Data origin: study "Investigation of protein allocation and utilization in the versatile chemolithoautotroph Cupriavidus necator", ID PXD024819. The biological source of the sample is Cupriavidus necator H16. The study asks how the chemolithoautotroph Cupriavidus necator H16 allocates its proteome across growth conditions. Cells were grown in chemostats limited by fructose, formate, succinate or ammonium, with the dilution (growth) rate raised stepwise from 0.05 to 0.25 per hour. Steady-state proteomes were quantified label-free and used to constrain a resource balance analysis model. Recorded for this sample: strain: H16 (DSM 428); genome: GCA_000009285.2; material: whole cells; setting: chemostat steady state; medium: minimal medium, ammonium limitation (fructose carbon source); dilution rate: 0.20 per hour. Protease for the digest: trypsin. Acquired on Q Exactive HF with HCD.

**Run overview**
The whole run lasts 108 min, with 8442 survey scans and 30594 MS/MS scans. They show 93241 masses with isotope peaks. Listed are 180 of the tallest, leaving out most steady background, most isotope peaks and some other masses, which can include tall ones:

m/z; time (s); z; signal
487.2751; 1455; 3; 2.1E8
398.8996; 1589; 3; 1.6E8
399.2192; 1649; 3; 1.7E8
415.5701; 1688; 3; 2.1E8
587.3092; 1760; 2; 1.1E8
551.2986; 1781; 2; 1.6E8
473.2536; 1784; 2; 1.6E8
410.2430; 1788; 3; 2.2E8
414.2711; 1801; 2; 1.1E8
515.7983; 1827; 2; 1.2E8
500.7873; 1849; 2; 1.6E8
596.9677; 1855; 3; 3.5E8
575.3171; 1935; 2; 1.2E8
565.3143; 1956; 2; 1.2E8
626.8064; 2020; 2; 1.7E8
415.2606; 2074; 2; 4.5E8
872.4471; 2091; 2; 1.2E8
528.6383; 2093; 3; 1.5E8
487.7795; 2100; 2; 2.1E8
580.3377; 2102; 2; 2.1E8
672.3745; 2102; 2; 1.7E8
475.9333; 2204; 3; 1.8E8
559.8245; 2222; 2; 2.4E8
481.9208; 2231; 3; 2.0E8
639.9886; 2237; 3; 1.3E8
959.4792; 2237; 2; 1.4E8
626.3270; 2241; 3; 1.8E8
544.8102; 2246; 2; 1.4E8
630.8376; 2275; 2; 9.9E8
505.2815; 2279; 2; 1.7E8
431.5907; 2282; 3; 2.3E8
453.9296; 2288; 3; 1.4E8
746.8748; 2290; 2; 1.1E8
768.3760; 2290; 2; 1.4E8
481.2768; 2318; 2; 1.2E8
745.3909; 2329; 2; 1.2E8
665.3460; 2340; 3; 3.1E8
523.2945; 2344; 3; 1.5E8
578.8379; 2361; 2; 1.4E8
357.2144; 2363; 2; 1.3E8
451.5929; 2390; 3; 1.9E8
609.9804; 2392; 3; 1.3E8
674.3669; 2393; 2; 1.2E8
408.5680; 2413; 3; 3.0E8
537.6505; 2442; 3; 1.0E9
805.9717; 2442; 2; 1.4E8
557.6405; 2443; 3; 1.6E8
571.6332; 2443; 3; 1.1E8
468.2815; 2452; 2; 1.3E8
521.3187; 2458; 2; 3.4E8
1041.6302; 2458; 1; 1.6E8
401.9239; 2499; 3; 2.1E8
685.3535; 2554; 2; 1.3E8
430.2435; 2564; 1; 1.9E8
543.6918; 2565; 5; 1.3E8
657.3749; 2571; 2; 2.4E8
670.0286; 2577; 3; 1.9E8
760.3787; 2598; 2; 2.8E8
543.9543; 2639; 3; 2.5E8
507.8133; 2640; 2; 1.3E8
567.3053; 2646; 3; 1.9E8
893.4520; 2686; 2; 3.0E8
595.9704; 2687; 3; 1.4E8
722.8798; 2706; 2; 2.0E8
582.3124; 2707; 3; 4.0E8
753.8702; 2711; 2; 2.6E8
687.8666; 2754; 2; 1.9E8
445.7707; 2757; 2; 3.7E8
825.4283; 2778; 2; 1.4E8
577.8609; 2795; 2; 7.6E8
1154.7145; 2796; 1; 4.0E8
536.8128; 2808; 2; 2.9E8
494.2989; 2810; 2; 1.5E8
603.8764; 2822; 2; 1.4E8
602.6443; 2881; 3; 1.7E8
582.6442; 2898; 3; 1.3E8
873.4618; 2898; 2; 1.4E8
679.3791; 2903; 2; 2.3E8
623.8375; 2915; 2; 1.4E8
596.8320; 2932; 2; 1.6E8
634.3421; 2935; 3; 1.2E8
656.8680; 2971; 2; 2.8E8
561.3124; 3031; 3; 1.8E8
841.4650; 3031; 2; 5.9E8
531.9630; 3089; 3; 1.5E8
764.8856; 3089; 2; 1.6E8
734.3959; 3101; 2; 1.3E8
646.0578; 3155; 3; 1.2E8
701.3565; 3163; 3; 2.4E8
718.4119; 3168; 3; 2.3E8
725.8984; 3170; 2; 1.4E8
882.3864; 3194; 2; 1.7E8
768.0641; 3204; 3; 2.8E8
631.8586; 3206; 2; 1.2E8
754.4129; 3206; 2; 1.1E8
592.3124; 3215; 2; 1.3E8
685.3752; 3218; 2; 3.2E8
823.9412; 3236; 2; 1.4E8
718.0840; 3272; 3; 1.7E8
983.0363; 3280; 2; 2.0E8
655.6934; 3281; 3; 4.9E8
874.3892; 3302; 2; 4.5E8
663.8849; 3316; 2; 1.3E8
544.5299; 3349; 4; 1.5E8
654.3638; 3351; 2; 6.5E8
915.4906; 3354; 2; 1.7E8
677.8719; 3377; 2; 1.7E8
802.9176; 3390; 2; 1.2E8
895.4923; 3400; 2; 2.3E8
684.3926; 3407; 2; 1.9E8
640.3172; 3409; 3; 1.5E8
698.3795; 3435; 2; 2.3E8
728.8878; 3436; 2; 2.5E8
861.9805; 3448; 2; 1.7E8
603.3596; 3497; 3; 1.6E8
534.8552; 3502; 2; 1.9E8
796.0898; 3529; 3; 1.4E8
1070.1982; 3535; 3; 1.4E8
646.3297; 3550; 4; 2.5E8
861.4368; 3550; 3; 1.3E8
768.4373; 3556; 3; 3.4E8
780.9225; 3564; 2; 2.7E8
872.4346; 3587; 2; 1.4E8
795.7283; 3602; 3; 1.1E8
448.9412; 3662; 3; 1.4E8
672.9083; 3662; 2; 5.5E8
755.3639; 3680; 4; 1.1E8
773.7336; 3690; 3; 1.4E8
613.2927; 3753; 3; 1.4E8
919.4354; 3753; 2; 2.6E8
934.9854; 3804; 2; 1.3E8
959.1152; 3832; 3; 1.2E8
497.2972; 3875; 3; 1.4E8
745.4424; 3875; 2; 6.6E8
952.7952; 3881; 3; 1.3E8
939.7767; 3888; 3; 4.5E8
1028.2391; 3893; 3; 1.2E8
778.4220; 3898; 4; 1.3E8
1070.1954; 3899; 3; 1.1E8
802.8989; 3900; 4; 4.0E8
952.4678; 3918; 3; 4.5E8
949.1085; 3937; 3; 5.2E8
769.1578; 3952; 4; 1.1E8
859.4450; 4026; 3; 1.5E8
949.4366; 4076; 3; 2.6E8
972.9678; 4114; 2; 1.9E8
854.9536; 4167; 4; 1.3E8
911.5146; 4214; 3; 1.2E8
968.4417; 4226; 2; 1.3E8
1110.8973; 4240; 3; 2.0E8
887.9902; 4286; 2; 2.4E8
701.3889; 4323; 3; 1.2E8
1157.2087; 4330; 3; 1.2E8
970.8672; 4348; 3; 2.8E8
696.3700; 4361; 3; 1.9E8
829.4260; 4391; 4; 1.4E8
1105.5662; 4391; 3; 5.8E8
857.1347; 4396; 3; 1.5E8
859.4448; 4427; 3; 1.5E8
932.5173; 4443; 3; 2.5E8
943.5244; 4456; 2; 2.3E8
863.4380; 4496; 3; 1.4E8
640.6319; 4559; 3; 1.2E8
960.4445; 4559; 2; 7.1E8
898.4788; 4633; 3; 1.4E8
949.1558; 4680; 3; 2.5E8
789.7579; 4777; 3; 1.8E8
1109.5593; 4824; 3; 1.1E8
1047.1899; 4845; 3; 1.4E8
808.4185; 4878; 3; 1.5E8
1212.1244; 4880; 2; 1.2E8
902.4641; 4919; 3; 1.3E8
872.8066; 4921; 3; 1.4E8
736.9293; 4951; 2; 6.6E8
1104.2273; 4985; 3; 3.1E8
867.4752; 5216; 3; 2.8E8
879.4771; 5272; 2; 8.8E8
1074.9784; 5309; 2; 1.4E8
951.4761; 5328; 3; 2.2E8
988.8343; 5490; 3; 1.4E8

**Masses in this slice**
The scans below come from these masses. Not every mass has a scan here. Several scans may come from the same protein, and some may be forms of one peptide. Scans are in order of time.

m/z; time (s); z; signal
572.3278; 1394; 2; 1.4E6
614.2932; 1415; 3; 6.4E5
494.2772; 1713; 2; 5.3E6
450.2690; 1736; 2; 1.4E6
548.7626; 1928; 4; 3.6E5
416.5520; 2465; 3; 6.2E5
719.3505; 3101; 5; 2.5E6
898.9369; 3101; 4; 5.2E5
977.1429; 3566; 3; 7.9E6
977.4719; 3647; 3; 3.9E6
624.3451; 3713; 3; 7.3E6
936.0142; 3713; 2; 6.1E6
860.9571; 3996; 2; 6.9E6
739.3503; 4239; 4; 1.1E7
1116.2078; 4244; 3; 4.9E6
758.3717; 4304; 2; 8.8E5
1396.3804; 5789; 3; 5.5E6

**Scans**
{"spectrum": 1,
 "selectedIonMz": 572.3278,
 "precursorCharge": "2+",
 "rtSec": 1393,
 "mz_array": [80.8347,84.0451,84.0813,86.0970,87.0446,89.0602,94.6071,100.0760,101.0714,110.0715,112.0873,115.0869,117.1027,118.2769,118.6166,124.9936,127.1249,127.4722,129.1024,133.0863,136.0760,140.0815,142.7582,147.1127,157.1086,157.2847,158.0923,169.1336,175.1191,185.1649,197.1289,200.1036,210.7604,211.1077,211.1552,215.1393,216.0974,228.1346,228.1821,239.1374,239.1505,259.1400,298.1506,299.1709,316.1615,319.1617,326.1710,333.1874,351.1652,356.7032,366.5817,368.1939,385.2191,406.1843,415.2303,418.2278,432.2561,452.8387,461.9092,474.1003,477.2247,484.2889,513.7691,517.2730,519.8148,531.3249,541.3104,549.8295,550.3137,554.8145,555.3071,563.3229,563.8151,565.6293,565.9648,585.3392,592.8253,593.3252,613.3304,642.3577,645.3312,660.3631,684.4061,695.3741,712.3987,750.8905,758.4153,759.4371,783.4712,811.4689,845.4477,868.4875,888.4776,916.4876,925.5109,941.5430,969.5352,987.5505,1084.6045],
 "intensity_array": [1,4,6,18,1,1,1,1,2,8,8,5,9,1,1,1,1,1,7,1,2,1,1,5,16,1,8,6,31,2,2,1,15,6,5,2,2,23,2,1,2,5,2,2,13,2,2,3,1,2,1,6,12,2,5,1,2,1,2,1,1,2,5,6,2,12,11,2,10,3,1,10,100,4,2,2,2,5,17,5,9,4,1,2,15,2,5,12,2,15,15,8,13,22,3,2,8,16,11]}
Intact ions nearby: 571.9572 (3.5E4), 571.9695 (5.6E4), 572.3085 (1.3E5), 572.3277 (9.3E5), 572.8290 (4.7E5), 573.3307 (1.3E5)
What it could be:
#1 RVEVEVVGTR (0.99)
Protein: OmpA family protein (H16_A0788, Q0KDI6)
Annotated peaks: 563.8151 is precursor-NH3++ | 175.1191 is y1 | 613.3304 is b5 | 157.1086 is y1-H2O | 987.5505 is y9 | 811.4689 is b7 | 712.3987 is b6 | 316.1615 is y3-NH3 | 888.4776 is y8 | 531.3249 is y5 | 385.2191 is b3 | 759.4371 is y7 | 563.3229 is precursor-H2O++ | 112.0873 is immonium R-NH3 | 158.0923 is y1-NH3 | 969.5352 is b9 | 868.4875 is b8 | 368.1939 is b3-NH3 | 259.1400 is y2-NH3 | 415.2303 is y4-NH3 | 642.3577 is y6-H2O | 660.3631 is y6 | 84.0451 is immonium E-H2O | 333.1874 is y3 | 941.5430 is a9 | 432.2561 is y4 | 783.4712 is a7 | 484.2889 is b4 | 585.3392 is a5 | 239.1505 is b2-NH3 | 228.1821 is a2 | 356.7032 is b6++ | 695.3741 is b6-NH3 | 684.4061 is a6
Probably mixed in: VQASIQGDAVR/2 at m/z 572.31, with 228.1346 is b2 | 299.1709 is b3 | 517.2730 is y5 | 645.3312 is y6 | 758.4153 is y7 | 845.4477 is y8 | 916.4876 is y9

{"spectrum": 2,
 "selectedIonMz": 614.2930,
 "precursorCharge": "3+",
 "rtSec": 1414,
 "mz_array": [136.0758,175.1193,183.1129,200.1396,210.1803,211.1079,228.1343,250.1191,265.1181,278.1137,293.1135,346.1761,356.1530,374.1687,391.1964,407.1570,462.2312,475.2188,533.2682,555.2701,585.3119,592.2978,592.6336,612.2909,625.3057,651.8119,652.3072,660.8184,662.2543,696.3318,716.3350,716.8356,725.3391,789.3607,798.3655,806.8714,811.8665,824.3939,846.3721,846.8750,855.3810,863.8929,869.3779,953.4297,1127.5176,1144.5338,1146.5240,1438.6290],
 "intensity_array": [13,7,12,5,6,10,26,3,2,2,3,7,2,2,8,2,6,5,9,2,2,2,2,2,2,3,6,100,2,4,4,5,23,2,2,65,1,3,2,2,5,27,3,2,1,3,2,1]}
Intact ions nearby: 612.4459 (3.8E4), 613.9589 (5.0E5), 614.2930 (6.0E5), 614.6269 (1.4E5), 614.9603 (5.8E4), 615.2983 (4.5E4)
What it could be:
#1 LNYEPNREGAYAASER isolated at M+1 (0.99)
Protein: Catalase (katE1, Q0K737)
Annotated peaks: 660.8184 is y12++ | 806.8714 is y14++ | 863.8929 is y15++ | 228.1343 is b2 | 725.3391 is b13++ | 136.0758 is immonium Y | 211.1079 is b2-NH3 | 533.2682 is y5 | 391.1964 is b3 | 175.1193 is y1 | 462.2312 is y4 | 652.3072 is y12-NH3++ | 200.1396 is a2 | 855.3810 is y15-NH3++ | 716.8356 is b13-NH3++ | 696.3318 is y6 | 716.3350 is b13-H2O++ | 293.1135 is internal YE | 824.3939 is y8 | 651.8119 is y12-H2O++ | 250.1191 is internal NY-CO | 1144.5338 is b10 | 278.1137 is internal NY | 798.3655 is y14-NH3++ | 265.1181 is internal YE-CO | 407.1570 is internal NYE | 555.2701 is y10++ | 625.3057 is internal PNREGA | 612.2909 is y11++ | 374.1687 is b3-NH3 | 953.4297 is y9 | 1127.5176 is b10-NH3

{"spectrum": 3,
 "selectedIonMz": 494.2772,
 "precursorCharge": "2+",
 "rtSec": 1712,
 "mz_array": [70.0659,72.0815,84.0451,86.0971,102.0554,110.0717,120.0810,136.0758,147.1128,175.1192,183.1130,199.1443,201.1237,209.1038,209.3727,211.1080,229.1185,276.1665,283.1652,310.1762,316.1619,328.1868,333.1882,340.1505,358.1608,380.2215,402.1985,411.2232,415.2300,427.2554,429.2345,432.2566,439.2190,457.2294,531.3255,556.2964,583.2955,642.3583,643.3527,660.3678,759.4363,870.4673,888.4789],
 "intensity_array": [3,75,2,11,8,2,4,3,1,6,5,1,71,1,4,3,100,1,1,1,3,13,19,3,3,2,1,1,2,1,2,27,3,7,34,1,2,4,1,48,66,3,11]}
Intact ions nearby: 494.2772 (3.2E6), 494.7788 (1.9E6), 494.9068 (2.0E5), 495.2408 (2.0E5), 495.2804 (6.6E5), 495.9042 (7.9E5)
Against scan 1, this peptide measures about 156.10 Da lighter. Recurring here: that scan's y1, y3, y4, y5, y6, y7 and y8. Moved by the same mass: that scan's b3 to 229.1185 (b2 here), b4 to 328.1868 (b3 here), b5 to 457.2294 (b4 here), b6 to 556.2964 (b5 here).
What it could be:
#1 VEVEVVGTR (0.99)
Protein: OmpA family protein (H16_A0788, Q0KDI6)
Annotated peaks: 229.1185 is b2 | 72.0815 is immonium V | 201.1237 is a2 | 759.4363 is y7 | 660.3678 is y6 | 531.3255 is y5 | 432.2566 is y4 | 333.1882 is y3 | 328.1868 is b3 | 888.4789 is y8 | 102.0554 is immonium E | 457.2294 is b4 | 175.1192 is y1 | 642.3583 is y6-H2O | 316.1619 is y3-NH3 | 358.1608 is internal EVE | 211.1080 is b2-H2O | 439.2190 is b4-H2O | 340.1505 is internal EVE-H2O | 870.4673 is y8-H2O | 84.0451 is immonium E-H2O | 415.2300 is y4-NH3 | 380.2215 is y7++ | 429.2345 is a4 | 556.2964 is b5 | 427.2554 is internal VEVV | 310.1762 is b3-H2O | 276.1665 is y2 | 199.1443 is internal VV

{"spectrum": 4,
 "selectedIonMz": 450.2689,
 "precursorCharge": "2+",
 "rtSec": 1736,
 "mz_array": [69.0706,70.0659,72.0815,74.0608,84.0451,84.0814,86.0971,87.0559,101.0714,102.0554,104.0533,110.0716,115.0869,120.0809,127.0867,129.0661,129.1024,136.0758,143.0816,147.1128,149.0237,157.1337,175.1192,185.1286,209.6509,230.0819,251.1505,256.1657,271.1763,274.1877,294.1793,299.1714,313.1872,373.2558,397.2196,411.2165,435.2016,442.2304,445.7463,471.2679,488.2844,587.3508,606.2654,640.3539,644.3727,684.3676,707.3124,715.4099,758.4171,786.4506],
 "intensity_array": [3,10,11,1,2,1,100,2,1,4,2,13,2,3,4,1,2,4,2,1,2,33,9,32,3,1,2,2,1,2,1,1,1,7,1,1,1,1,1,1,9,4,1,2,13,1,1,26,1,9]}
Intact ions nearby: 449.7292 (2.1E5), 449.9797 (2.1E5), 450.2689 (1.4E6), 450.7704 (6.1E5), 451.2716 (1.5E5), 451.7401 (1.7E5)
What it could be:
#1 LAGAEALVR (0.65)
#2 LAAGEALVR (0.10)
These differ by one swap of neighbours.
Protein: EAL domain-containing protein (H16_A1581, Q0KBA8), if the peptide is right
Annotated peaks under the best match: 86.0971 is immonium L/I | 157.1337 is a2 | 185.1286 is b2 | 715.4099 is y7 | 72.0815 is immonium V | 175.1192 is y1 | 786.4506 is y8 | 587.3508 is y5 | 102.0554 is immonium E | 84.0451 is immonium E-H2O | 274.1877 is y2 | 442.2304 is b5 | 129.0661 is internal AG | 101.0714 is internal AG-CO | 313.1872 is b4 | 294.1793 is y5++

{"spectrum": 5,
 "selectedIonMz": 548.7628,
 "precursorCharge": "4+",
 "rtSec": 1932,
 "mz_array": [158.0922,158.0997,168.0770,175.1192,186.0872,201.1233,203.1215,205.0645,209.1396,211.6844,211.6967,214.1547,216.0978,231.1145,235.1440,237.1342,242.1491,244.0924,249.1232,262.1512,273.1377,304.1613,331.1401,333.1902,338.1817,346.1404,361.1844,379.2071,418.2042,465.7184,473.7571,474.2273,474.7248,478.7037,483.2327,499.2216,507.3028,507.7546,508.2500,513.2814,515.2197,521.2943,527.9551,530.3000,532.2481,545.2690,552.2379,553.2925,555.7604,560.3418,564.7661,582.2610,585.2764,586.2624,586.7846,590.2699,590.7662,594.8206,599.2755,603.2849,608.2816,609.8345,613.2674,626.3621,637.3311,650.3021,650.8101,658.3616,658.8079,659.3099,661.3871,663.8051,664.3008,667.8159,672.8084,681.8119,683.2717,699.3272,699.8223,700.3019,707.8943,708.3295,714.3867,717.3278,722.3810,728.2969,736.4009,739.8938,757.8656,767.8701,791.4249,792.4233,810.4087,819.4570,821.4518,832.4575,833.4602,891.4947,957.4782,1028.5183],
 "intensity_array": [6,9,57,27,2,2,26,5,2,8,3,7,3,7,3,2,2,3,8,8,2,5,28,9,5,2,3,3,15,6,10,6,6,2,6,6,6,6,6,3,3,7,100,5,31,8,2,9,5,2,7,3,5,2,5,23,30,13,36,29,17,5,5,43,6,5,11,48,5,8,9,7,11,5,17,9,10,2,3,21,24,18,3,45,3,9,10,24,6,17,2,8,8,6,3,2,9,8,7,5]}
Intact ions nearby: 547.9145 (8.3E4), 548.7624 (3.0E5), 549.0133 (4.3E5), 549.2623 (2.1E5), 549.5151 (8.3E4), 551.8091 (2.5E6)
What it could be:
#1 QIHGFGSHTYSFINANNER (0.99)
Protein: Catalase (katE1, Q0K737)
Annotated peaks: 717.3278 is y6 | 599.2755 is b11-H2O++ | 532.2481 is y4 | 603.2849 is y5 | 175.1192 is y1 | 700.3019 is y6-NH3 | 672.8084 is b12-H2O++ | 608.2816 is b11++ | 418.2042 is y3 | 681.8119 is b12++ | 564.7661 is b10++ | 214.1547 is a2 | 483.2327 is b9++ | 474.7248 is b9-NH3++ | 158.0922 is y1-NH3 | 474.2273 is b9-H2O++ | 499.2216 is internal TYSF | 304.1613 is y2 | 555.7604 is b10-H2O++ | 585.2764 is y5-H2O | 379.2071 is b3 | 515.2197 is y4-NH3 | 242.1491 is b2
Probably mixed in: MVDGAGSAFSTDGFRK/3 at m/z 549.26, with 231.1145 is b2 | 346.1404 is b3 | 507.3028 is y4 | 810.4087 is y7 | 957.4782 is y8 | 1028.5183 is y9

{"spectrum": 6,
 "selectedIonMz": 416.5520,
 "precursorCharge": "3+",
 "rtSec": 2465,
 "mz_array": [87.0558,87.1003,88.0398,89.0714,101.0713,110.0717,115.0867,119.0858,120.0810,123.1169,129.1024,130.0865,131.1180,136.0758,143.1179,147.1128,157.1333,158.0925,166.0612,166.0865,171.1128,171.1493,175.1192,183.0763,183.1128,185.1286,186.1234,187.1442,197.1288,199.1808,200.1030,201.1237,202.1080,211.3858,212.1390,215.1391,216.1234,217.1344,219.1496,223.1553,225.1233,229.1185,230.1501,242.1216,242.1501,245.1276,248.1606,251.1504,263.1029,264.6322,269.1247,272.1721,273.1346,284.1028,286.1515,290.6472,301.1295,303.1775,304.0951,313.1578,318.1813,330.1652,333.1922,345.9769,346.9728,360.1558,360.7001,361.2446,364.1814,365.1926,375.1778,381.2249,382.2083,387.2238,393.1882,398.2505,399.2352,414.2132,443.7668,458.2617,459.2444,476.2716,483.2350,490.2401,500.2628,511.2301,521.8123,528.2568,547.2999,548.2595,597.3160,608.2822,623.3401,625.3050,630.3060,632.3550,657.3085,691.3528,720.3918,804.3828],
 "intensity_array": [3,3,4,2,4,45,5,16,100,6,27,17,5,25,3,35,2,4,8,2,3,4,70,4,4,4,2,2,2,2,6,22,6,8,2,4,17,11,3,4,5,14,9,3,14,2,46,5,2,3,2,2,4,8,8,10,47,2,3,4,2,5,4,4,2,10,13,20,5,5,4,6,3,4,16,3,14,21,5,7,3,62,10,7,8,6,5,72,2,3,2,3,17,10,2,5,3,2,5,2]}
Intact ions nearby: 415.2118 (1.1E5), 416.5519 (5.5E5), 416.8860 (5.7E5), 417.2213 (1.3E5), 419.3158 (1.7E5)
What it could be:
#1 YHINPFDLTK (0.99)
Protein: Catalase (katE1, Q0K737)
Annotated peaks: 120.0810 is immonium F | 528.2568 is b4 | 476.2716 is y4 | 301.1295 is b2 | 248.1606 is y2 | 110.0717 is immonium H | 147.1128 is y1 | 129.1024 is y1-H2O | 136.0758 is immonium Y | 201.1237 is internal DL-CO | 414.2132 is b3 | 361.2446 is y3 | 623.3401 is y5 | 130.0865 is y1-NH3 | 229.1185 is internal DL | 360.7001 is y6++ | 217.1344 is internal PF-CO | 625.3050 is b5 | 360.1558 is internal PFD | 230.1501 is y2-H2O | 500.2628 is a4 | 458.2617 is y4-H2O | 511.2301 is b4-NH3 | 720.3918 is y6 | 365.1926 is internal HIN | 330.1652 is internal DLT | 251.1504 is internal HI | 273.1346 is a2 | 215.1391 is internal LT | 313.1578 is b5++ | 223.1553 is internal HI-CO | 88.0398 is immonium D | 459.2444 is y4-NH3 | 87.0558 is immonium N | 608.2822 is b5-NH3 | 264.6322 is b4++ | 597.3160 is a5 | 197.1288 is internal LT-H2O | 187.1442 is internal LT-CO | 263.1029 is internal FD | 245.1276 is internal PF

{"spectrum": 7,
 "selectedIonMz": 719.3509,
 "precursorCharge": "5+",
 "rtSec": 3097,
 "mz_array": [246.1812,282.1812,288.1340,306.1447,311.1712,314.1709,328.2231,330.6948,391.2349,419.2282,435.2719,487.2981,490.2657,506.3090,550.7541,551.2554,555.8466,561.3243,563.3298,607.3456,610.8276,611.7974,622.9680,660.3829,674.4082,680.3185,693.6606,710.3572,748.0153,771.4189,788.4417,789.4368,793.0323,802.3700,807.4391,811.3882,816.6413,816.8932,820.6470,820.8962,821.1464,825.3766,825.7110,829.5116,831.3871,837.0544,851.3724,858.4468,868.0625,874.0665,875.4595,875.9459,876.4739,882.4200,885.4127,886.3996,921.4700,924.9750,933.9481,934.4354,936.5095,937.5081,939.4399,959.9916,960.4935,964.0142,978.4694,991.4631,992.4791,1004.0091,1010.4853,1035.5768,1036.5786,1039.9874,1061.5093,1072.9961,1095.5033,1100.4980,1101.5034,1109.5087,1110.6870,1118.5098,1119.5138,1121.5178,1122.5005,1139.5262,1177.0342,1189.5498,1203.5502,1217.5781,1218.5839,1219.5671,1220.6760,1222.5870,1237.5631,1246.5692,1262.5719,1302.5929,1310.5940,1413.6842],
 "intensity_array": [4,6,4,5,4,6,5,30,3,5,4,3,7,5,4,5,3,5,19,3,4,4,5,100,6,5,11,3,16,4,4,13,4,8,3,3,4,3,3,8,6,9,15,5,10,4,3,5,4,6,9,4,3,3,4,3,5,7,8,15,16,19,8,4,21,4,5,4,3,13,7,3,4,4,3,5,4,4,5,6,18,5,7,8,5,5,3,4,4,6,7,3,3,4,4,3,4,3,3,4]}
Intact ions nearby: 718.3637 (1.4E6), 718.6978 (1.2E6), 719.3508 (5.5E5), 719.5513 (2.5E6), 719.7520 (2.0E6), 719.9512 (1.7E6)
What it could be:
#1 AIEPPLALDGAADHWDHRVDPDYYSQPGALFR (0.90)
Protein: Catalase (katE1, Q0K737)
Annotated peaks: 660.3829 is y6 | 330.6948 is y6++ | 563.3298 is y5 | 825.7110 is y20+++ isotope | 825.3766 is y20+++ | 490.2657 is b5-H2O | 314.1709 is b3 | 282.1812 is internal PLA | 506.3090 is y4 | 858.4468 is y8-NH3 | 991.4631 is y26+++ | 788.4417 is y7 | 771.4189 is y7-NH3 | 1413.6842 is y12 | 435.2719 is y3 | 1237.5631 is y20++ | 607.3456 is internal PPLALD | 1061.5093 is y28+++

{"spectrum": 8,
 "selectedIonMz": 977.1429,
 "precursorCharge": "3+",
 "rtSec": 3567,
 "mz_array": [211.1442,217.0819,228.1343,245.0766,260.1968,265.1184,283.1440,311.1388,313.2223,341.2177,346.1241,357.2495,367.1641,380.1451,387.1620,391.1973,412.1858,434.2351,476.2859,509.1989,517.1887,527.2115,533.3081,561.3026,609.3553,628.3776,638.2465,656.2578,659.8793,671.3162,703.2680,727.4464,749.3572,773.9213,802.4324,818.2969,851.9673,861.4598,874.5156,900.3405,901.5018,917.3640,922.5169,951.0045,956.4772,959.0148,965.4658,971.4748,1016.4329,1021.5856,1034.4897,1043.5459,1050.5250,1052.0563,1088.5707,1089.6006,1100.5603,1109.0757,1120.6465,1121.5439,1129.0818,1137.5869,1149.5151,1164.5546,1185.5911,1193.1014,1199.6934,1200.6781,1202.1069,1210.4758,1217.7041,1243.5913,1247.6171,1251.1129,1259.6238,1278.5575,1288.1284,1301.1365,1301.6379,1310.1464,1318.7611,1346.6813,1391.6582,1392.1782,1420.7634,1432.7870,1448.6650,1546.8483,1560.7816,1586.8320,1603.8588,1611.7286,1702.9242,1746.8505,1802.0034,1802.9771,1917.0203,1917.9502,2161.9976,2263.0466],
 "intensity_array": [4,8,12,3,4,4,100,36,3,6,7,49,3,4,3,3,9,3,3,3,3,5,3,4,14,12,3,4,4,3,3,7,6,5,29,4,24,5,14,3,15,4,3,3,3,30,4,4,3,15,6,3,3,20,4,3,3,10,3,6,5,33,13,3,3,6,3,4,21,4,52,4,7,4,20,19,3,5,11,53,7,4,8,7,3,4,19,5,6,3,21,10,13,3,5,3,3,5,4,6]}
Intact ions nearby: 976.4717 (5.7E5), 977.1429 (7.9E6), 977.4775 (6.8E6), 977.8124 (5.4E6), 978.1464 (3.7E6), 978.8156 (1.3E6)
What it could be:
#1 FYTDEGNWDVVGNNTPVFFVRDPLK (0.99)
Protein: Catalase (katE1, Q0K737)
Annotated peaks: 283.1440 is a2 | 1310.1464 is y23++ | 1217.7041 is y10 | 357.2495 is y3 | 311.1388 is b2 | 1137.5869 is y20++ | 959.0148 is y17++ | 802.4324 is y14++ | 851.9673 is y15++ | 1202.1069 is y21++ | 1603.8588 is y14 | 1259.6238 is y22++ | 1052.0563 is y18++ | 901.5018 is y16++ | 1021.5856 is y8 | 609.3553 is y10++ | 874.5156 is y7 | 1702.9242 is y15 | 628.3776 is y5 | 1301.6379 is y23-NH3++ | 1109.0757 is y19++ | 412.1858 is b3 | 217.0819 is internal TD | 727.4464 is y6 | 346.1241 is internal TDE | 1318.7611 is y11 | 1193.1014 is y21-H2O++ | 1129.0818 is y20-NH3++ | 773.9213 is y13++ | 1546.8483 is y13 | 527.2115 is b4 | 1802.0034 is y16 | 1301.1365 is y23-H2O++ | 1251.1129 is y22-NH3++ | 971.4748 is precursor-NH3+++ | 211.1442 is internal PL | 380.1451 is internal YTD | 656.2578 is b5 | 265.1184 is internal YT | 1432.7870 is y12 | 1200.6781 is y10-NH3 | 659.8793 is y11++ | 1210.4758 is b10-NH3 | 260.1968 is y2 | 387.1620 is internal GNNT | 1120.6465 is y9 | 638.2465 is b5-H2O | 509.1989 is b4-H2O | 1043.5459 is y18-NH3++ | 1586.8320 is y14-NH3 | 1917.0203 is y17 | 245.0766 is internal DE | 1100.5603 is y19-NH3++ | 1199.6934 is y10-H2O

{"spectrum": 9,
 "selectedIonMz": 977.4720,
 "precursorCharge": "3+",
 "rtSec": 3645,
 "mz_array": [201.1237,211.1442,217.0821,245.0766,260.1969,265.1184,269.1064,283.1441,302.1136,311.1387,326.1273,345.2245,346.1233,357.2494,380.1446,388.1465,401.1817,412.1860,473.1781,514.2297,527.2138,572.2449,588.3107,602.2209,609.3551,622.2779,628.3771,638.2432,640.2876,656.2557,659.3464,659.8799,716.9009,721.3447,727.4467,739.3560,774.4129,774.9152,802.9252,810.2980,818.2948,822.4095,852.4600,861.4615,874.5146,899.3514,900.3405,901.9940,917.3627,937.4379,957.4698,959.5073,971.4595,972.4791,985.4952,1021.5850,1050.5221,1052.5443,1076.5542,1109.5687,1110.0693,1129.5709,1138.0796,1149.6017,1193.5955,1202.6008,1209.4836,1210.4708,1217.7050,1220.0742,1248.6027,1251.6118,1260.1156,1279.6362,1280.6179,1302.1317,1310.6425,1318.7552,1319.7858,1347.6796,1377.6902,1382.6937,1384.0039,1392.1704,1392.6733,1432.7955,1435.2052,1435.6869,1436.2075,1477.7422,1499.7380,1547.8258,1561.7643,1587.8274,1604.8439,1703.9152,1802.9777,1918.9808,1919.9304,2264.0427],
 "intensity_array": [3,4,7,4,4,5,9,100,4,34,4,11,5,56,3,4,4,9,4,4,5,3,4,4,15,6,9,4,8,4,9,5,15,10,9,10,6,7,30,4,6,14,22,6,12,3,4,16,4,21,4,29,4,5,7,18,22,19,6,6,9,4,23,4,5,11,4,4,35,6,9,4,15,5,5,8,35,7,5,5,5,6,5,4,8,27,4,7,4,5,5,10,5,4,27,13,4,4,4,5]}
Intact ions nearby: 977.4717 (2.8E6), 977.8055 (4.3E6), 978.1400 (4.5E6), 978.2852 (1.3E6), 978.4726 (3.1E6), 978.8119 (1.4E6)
Against scan 8, the neutral mass is about 0.99 Da heavier. The peaks in common include that scan's y6, y7, y8, y10, y10++, y11, y11++ and y12. Shifted by that mass, divided by the ion's charge: scan 8's y13 to 1547.8258, y13++ to 774.4129, y14 to 1604.8439, y14++ to 802.9252, y15 to 1703.9152.
What it could be:
#1 FYTDEGNWDVVGN(+0.98)NTPVFFVRDPLK (0.99)
Protein: Catalase (katE1, Q0K737)
Annotated peaks: 283.1441 is a2 | 357.2494 is y3 | 1217.7050 is y10 | 1310.6425 is y23++ | 311.1387 is b2 | 802.9252 is y14++ | 959.5073 is y17++ | 1604.8439 is y14 | 1432.7955 is y12 | 1138.0796 is y20++ | 852.4600 is y15++ | 1052.5443 is y18++ | 1021.5850 is y8 | 901.9940 is y16++ | 716.9009 is y12++ | 1260.1156 is y22++ | 609.3551 is y10++ | 1703.9152 is y15 | 874.5146 is y7 | 1202.6008 is y21++ | 1547.8258 is y13 | 628.3771 is y5 | 727.4467 is y6 | 1110.0693 is y19++ isotope | 412.1860 is b3 | 1302.1317 is y23-NH3++ | 1392.6733 is y24++ isotope | 1318.7552 is y11 | 217.0821 is internal TD | 774.9152 is y13++ isotope | 774.4129 is y13++ | 1109.5687 is y19++ | 346.1233 is internal TDE | 527.2138 is b4 | 265.1184 is internal YT | 659.8799 is y11++ | 1193.5955 is y21-H2O++ | 1802.9777 is y16 | 211.1442 is internal PL | 1587.8274 is y14-NH3 | 473.1781 is internal GNWD | 810.2980 is b7-NH3 | 1392.1704 is y24++ | 245.0766 is internal DE | 1209.4836 is b10-H2O | 656.2557 is b5 | 971.4595 is precursor-H2O+++ | 302.1136 is internal WD | 1210.4708 is b10-NH3 | 638.2432 is b5-H2O | 401.1817 is internal WDV | 388.1465 is internal GN(+0.98)NT | 1251.6118 is y22-NH3++ | 1129.5709 is y20-NH3++ | 260.1969 is y2 | 380.1446 is internal YTD

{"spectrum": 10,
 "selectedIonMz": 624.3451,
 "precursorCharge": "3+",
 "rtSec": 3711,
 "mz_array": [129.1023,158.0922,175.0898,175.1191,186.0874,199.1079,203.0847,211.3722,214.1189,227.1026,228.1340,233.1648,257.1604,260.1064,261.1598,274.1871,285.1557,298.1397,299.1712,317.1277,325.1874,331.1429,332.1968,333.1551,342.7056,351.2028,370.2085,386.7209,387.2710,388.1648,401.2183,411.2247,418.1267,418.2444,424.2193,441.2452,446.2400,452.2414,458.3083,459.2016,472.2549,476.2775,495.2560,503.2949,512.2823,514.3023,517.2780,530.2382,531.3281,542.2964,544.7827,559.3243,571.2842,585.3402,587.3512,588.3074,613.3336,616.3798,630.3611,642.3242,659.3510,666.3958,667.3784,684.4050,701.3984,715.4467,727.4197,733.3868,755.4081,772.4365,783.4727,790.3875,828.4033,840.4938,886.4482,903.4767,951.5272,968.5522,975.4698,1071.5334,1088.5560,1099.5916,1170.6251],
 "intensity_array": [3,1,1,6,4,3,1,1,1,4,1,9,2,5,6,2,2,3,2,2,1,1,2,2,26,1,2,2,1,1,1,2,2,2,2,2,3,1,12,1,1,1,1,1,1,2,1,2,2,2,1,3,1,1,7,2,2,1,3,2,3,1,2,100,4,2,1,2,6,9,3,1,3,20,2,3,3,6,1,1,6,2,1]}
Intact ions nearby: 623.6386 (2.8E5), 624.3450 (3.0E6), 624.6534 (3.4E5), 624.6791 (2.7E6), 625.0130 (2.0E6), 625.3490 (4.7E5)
What it could be:
#1 LFANIAAAMQGVPEAIVR (0.99)
Protein: Catalase (katE1, Q0K737)
Annotated peaks: 684.4050 is y6 | 342.7056 is y6++ | 840.4938 is y8 | 458.3083 is y4 | 233.1648 is a2 | 772.4365 is b8 | 587.3512 is y5 | 968.5522 is y9 | 1088.5560 is b11 | 261.1598 is b2 | 755.4081 is b8-NH3 | 175.1191 is y1 | 260.1064 is internal MQ | 186.0874 is internal AN | 701.3984 is b7 | 227.1026 is internal PE | 446.2400 is b4 | 559.3243 is b5 | 783.4727 is y7 | 298.1397 is internal PEA | 199.1079 is internal PE-CO | 630.3611 is b6 | 951.5272 is y9-NH3 | 903.4767 is b9 | 667.3784 is y6-NH3 | 613.3336 is b6-NH3 | 317.1277 is internal MQG | 411.2247 is internal PEAI | 332.1968 is b3 | 285.1557 is internal QGV | 299.1712 is internal ANI | 1099.5916 is y10 | 370.2085 is internal ANIA | 274.1871 is y2 | 542.2964 is b5-NH3 | 257.1604 is y2-NH3 | 333.1551 is internal FAN | 886.4482 is b9-NH3 | 418.2444 is a4 | 531.3281 is a5 | 387.2710 is y3 | 214.1189 is internal AAA | 158.0922 is y1-NH3 | 1071.5334 is b11-NH3 | 331.1429 is internal AMQ | 228.1340 is internal NI | 203.0847 is internal AM | 388.1648 is internal AMQG | 175.0898 is internal AM-CO | 666.3958 is y6-H2O | 1170.6251 is y11

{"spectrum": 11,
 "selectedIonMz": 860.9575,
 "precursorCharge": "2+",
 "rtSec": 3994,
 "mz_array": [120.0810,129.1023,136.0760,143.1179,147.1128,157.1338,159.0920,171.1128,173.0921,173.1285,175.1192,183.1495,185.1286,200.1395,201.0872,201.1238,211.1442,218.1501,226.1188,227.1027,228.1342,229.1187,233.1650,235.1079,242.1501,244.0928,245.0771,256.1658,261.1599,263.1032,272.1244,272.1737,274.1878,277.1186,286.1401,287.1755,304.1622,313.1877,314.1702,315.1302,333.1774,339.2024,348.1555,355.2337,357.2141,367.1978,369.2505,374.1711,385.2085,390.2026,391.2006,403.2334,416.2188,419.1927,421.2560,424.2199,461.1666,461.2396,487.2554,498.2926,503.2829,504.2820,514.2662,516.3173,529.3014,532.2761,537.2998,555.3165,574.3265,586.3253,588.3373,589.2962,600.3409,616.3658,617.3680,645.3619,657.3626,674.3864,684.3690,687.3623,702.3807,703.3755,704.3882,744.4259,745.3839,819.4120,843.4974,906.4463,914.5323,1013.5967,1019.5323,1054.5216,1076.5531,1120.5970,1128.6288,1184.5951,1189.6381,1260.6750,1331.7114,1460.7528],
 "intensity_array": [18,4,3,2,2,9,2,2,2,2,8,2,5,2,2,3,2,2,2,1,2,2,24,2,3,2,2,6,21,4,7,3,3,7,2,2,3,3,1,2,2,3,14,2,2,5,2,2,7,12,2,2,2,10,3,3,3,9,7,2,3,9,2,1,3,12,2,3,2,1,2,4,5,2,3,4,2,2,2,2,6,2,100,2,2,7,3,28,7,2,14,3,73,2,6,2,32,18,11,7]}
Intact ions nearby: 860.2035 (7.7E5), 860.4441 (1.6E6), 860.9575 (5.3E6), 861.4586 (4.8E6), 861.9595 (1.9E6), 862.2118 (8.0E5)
What it could be:
#1 LFEAALGISDPWFVR (0.99)
Protein: Transposase (H16_A1846, Q79IP4)
Annotated peaks: 704.3882 is y5 | 1076.5531 is y9 | 1189.6381 is y10 | 906.4463 is y7 | 233.1650 is a2 | 261.1599 is b2 | 1260.6750 is y11 | 120.0810 is immonium F | 348.1555 is internal FEA | 1019.5323 is y8 | 390.2026 is b3 | 532.2761 is b5 | 1331.7114 is y12 | 419.1927 is internal FEAA | 461.2396 is b4 | 157.1338 is internal AL-CO | 504.2820 is a5 | 175.1192 is y1 | 1460.7528 is y13 | 277.1186 is internal FE | 272.1244 is internal EAA | 385.2085 is internal EAAL | 819.4120 is y6 | 702.3807 is b7 | 256.1658 is internal AAL | 185.1286 is internal AL | 645.3619 is b6 | 274.1878 is y2 | 421.2560 is y3 | 242.1501 is internal ALG | 201.1238 is internal IS | 617.3680 is a6 | 313.1877 is internal AALG | 201.0872 is internal EA | 687.3623 is y5-NH3 | 171.1128 is internal LG | 143.1179 is internal LG-CO | 674.3864 is a7 | 173.1285 is internal IS-CO | 355.2337 is internal ALGI | 514.2662 is b5-H2O | 173.0921 is internal EA-CO | 159.0920 is immonium W | 684.3690 is b7-H2O

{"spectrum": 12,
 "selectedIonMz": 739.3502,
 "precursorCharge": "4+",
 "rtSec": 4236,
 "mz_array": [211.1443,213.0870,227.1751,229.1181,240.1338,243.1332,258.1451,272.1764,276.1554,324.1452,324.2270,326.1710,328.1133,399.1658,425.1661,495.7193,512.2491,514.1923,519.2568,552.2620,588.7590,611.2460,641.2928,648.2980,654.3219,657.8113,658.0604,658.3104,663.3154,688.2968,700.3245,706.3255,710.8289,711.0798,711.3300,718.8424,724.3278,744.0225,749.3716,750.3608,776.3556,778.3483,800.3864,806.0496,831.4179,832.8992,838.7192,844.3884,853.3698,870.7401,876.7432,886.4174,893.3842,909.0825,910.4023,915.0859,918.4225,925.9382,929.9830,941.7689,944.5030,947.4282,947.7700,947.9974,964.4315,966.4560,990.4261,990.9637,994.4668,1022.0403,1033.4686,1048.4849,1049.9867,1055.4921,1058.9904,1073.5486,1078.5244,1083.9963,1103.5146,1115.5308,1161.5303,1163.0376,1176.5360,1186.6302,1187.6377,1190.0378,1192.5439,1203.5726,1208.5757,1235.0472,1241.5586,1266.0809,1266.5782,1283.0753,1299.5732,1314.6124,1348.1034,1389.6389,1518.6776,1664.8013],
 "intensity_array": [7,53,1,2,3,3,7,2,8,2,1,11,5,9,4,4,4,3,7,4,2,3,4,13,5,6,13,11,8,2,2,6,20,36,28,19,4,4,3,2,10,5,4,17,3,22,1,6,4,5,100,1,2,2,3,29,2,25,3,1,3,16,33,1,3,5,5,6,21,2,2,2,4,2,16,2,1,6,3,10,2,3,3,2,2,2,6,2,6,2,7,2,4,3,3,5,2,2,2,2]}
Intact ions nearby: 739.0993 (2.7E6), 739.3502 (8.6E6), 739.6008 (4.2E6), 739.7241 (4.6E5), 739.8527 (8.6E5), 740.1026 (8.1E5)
What it could be: none found

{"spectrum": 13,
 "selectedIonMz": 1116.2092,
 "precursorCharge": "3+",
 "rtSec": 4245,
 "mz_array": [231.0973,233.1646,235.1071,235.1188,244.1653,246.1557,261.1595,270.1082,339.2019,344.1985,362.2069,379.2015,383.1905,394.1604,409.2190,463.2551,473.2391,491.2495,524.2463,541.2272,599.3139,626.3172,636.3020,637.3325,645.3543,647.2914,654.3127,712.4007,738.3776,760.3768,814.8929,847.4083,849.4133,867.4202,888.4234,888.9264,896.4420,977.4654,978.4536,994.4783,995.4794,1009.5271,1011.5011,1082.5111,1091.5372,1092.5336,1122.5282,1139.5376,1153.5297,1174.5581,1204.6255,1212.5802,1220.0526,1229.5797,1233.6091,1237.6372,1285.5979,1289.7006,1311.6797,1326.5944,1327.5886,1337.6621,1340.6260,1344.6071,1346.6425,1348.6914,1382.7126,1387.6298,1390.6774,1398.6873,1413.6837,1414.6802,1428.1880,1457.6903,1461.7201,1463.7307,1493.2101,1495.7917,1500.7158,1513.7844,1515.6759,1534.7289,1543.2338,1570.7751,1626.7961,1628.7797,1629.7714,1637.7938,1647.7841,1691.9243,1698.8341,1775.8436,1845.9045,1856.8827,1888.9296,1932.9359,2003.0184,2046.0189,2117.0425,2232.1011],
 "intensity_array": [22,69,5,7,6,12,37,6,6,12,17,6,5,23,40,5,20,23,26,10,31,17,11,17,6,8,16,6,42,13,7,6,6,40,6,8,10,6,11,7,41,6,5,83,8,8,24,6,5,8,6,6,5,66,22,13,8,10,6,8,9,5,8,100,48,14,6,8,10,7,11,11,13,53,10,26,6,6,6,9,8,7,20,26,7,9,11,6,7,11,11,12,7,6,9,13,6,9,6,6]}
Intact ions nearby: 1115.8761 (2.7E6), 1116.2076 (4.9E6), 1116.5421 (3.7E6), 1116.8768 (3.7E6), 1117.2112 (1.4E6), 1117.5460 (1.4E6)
What it could be: no peptide assigned

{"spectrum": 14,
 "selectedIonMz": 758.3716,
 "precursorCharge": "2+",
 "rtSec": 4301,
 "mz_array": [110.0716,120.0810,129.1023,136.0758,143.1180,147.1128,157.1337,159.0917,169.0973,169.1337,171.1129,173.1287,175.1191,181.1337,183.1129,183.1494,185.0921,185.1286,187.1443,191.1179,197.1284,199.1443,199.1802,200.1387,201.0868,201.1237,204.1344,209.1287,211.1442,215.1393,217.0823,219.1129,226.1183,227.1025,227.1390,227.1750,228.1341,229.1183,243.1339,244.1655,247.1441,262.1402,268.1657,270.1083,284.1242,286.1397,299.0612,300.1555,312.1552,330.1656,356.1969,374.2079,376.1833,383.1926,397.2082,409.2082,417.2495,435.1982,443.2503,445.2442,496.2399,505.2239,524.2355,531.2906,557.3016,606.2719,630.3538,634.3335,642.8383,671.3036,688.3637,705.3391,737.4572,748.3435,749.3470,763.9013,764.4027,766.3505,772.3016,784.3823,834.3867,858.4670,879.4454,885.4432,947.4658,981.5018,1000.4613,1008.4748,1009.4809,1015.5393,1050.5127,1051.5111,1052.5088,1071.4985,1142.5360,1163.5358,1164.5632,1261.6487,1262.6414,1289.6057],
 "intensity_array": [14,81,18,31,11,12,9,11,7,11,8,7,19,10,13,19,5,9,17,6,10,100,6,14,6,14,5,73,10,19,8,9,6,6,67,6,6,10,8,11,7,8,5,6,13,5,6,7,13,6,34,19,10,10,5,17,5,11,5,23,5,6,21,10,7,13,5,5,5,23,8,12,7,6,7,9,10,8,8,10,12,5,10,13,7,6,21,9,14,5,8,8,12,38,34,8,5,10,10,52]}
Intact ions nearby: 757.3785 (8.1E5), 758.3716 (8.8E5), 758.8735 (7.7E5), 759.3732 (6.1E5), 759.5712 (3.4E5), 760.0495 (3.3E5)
What it could be:
#1 (+26.02)-VTFAADTLFDFDK (0.85)
Protein: OmpA family protein (H16_A0788, Q0KDI6)
Annotated peaks: 199.1443 is a2 | 120.0810 is immonium F | 209.1287 is b2-H2O | 227.1390 is b2 | 1289.6057 is y11 | 1071.4985 is y9 | 356.1969 is b3-H2O | 1142.5360 is y10 | 671.3036 is y5 | 445.2442 is b4 | 1000.4613 is y8 | 524.2355 is y4 | 374.2079 is b3 | 215.1393 is internal TL | 129.1023 is y1-H2O | 409.2082 is y3 | 187.1443 is internal TL-CO | 885.4432 is y7 | 312.1552 is internal DTL-H2O | 147.1128 is y1 | 197.1284 is internal TL-H2O | 784.3823 is y6 | 219.1129 is internal FA | 217.0823 is internal DT | 262.1402 is y2 | 191.1179 is internal FA-CO | 330.1656 is internal DTL | 417.2495 is a4

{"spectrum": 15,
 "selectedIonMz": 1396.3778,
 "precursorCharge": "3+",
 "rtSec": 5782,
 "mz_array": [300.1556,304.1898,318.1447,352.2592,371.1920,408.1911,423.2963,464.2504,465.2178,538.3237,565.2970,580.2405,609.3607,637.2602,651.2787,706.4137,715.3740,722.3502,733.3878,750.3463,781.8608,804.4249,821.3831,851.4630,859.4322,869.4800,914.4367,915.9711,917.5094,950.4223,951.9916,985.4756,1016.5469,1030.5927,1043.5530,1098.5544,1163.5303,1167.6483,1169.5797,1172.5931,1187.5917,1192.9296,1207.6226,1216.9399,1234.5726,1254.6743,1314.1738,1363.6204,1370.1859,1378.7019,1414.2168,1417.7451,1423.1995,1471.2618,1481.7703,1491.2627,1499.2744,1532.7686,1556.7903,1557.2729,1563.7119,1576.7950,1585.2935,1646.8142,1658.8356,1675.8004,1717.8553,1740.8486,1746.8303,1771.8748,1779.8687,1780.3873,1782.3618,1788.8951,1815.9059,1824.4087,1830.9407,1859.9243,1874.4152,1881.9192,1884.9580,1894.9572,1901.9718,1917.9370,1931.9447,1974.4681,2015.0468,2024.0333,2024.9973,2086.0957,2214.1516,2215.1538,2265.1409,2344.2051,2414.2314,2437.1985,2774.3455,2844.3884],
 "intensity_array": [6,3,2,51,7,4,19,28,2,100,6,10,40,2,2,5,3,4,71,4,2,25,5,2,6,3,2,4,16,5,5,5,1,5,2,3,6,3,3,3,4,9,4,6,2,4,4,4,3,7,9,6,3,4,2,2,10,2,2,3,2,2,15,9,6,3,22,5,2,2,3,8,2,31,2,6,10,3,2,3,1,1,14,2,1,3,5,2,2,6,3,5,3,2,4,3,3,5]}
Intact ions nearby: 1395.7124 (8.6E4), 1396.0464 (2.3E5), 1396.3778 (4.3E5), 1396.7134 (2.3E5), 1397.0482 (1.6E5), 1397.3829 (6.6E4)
What it could be: unassigned

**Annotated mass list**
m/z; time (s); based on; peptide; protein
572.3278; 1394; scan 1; RVEVEVVGTR; OmpA family protein (Q0KDI6)
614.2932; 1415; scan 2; LNYEPNREGAYAASER isolated at M+1; katE1
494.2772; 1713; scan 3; VEVEVVGTR; OmpA family protein (Q0KDI6)
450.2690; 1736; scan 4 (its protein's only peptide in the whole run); LAGAEALVR (uncertain); EAL domain-containing protein (Q0KBA8), if the peptide is right (rests on one peptide)
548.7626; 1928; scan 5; QIHGFGSHTYSFINANNER; katE1
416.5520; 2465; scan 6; YHINPFDLTK; katE1
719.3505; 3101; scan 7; AIEPPLALDGAADHWDHRVDPDYYSQPGALFR; katE1
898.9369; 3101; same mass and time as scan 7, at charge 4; AIEPPLALDGAADHWDHRVDPDYYSQPGALFR; katE1
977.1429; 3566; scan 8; FYTDEGNWDVVGNNTPVFFVRDPLK; katE1
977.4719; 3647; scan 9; FYTDEGNWDVVGN(+0.98)NTPVFFVRDPLK; katE1
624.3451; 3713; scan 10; LFANIAAAMQGVPEAIVR; katE1
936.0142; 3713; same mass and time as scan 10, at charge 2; LFANIAAAMQGVPEAIVR; katE1
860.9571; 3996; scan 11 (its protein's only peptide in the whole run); LFEAALGISDPWFVR; Transposase (Q79IP4) (rests on one peptide)
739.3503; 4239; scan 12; unlabelled; -
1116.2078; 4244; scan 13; unlabelled; -
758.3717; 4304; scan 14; (+26.02)-VTFAADTLFDFDK; OmpA family protein (Q0KDI6)
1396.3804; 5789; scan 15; unlabelled; -

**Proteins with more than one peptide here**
- Scans 1, 3 and 14: 3 peptides of OmpA family protein (H16_A0788, Q0KDI6). These scans cover residues 94-106 and 205-214 of its 217 residues.
- Scans 2, 5, 6, 7, 8, 9 and 10: 6 peptides of Catalase (katE1, Q0K737). These scans cover residues 116-140, 191-209, 272-281, 382-429 and 439-456 of its 480 residues.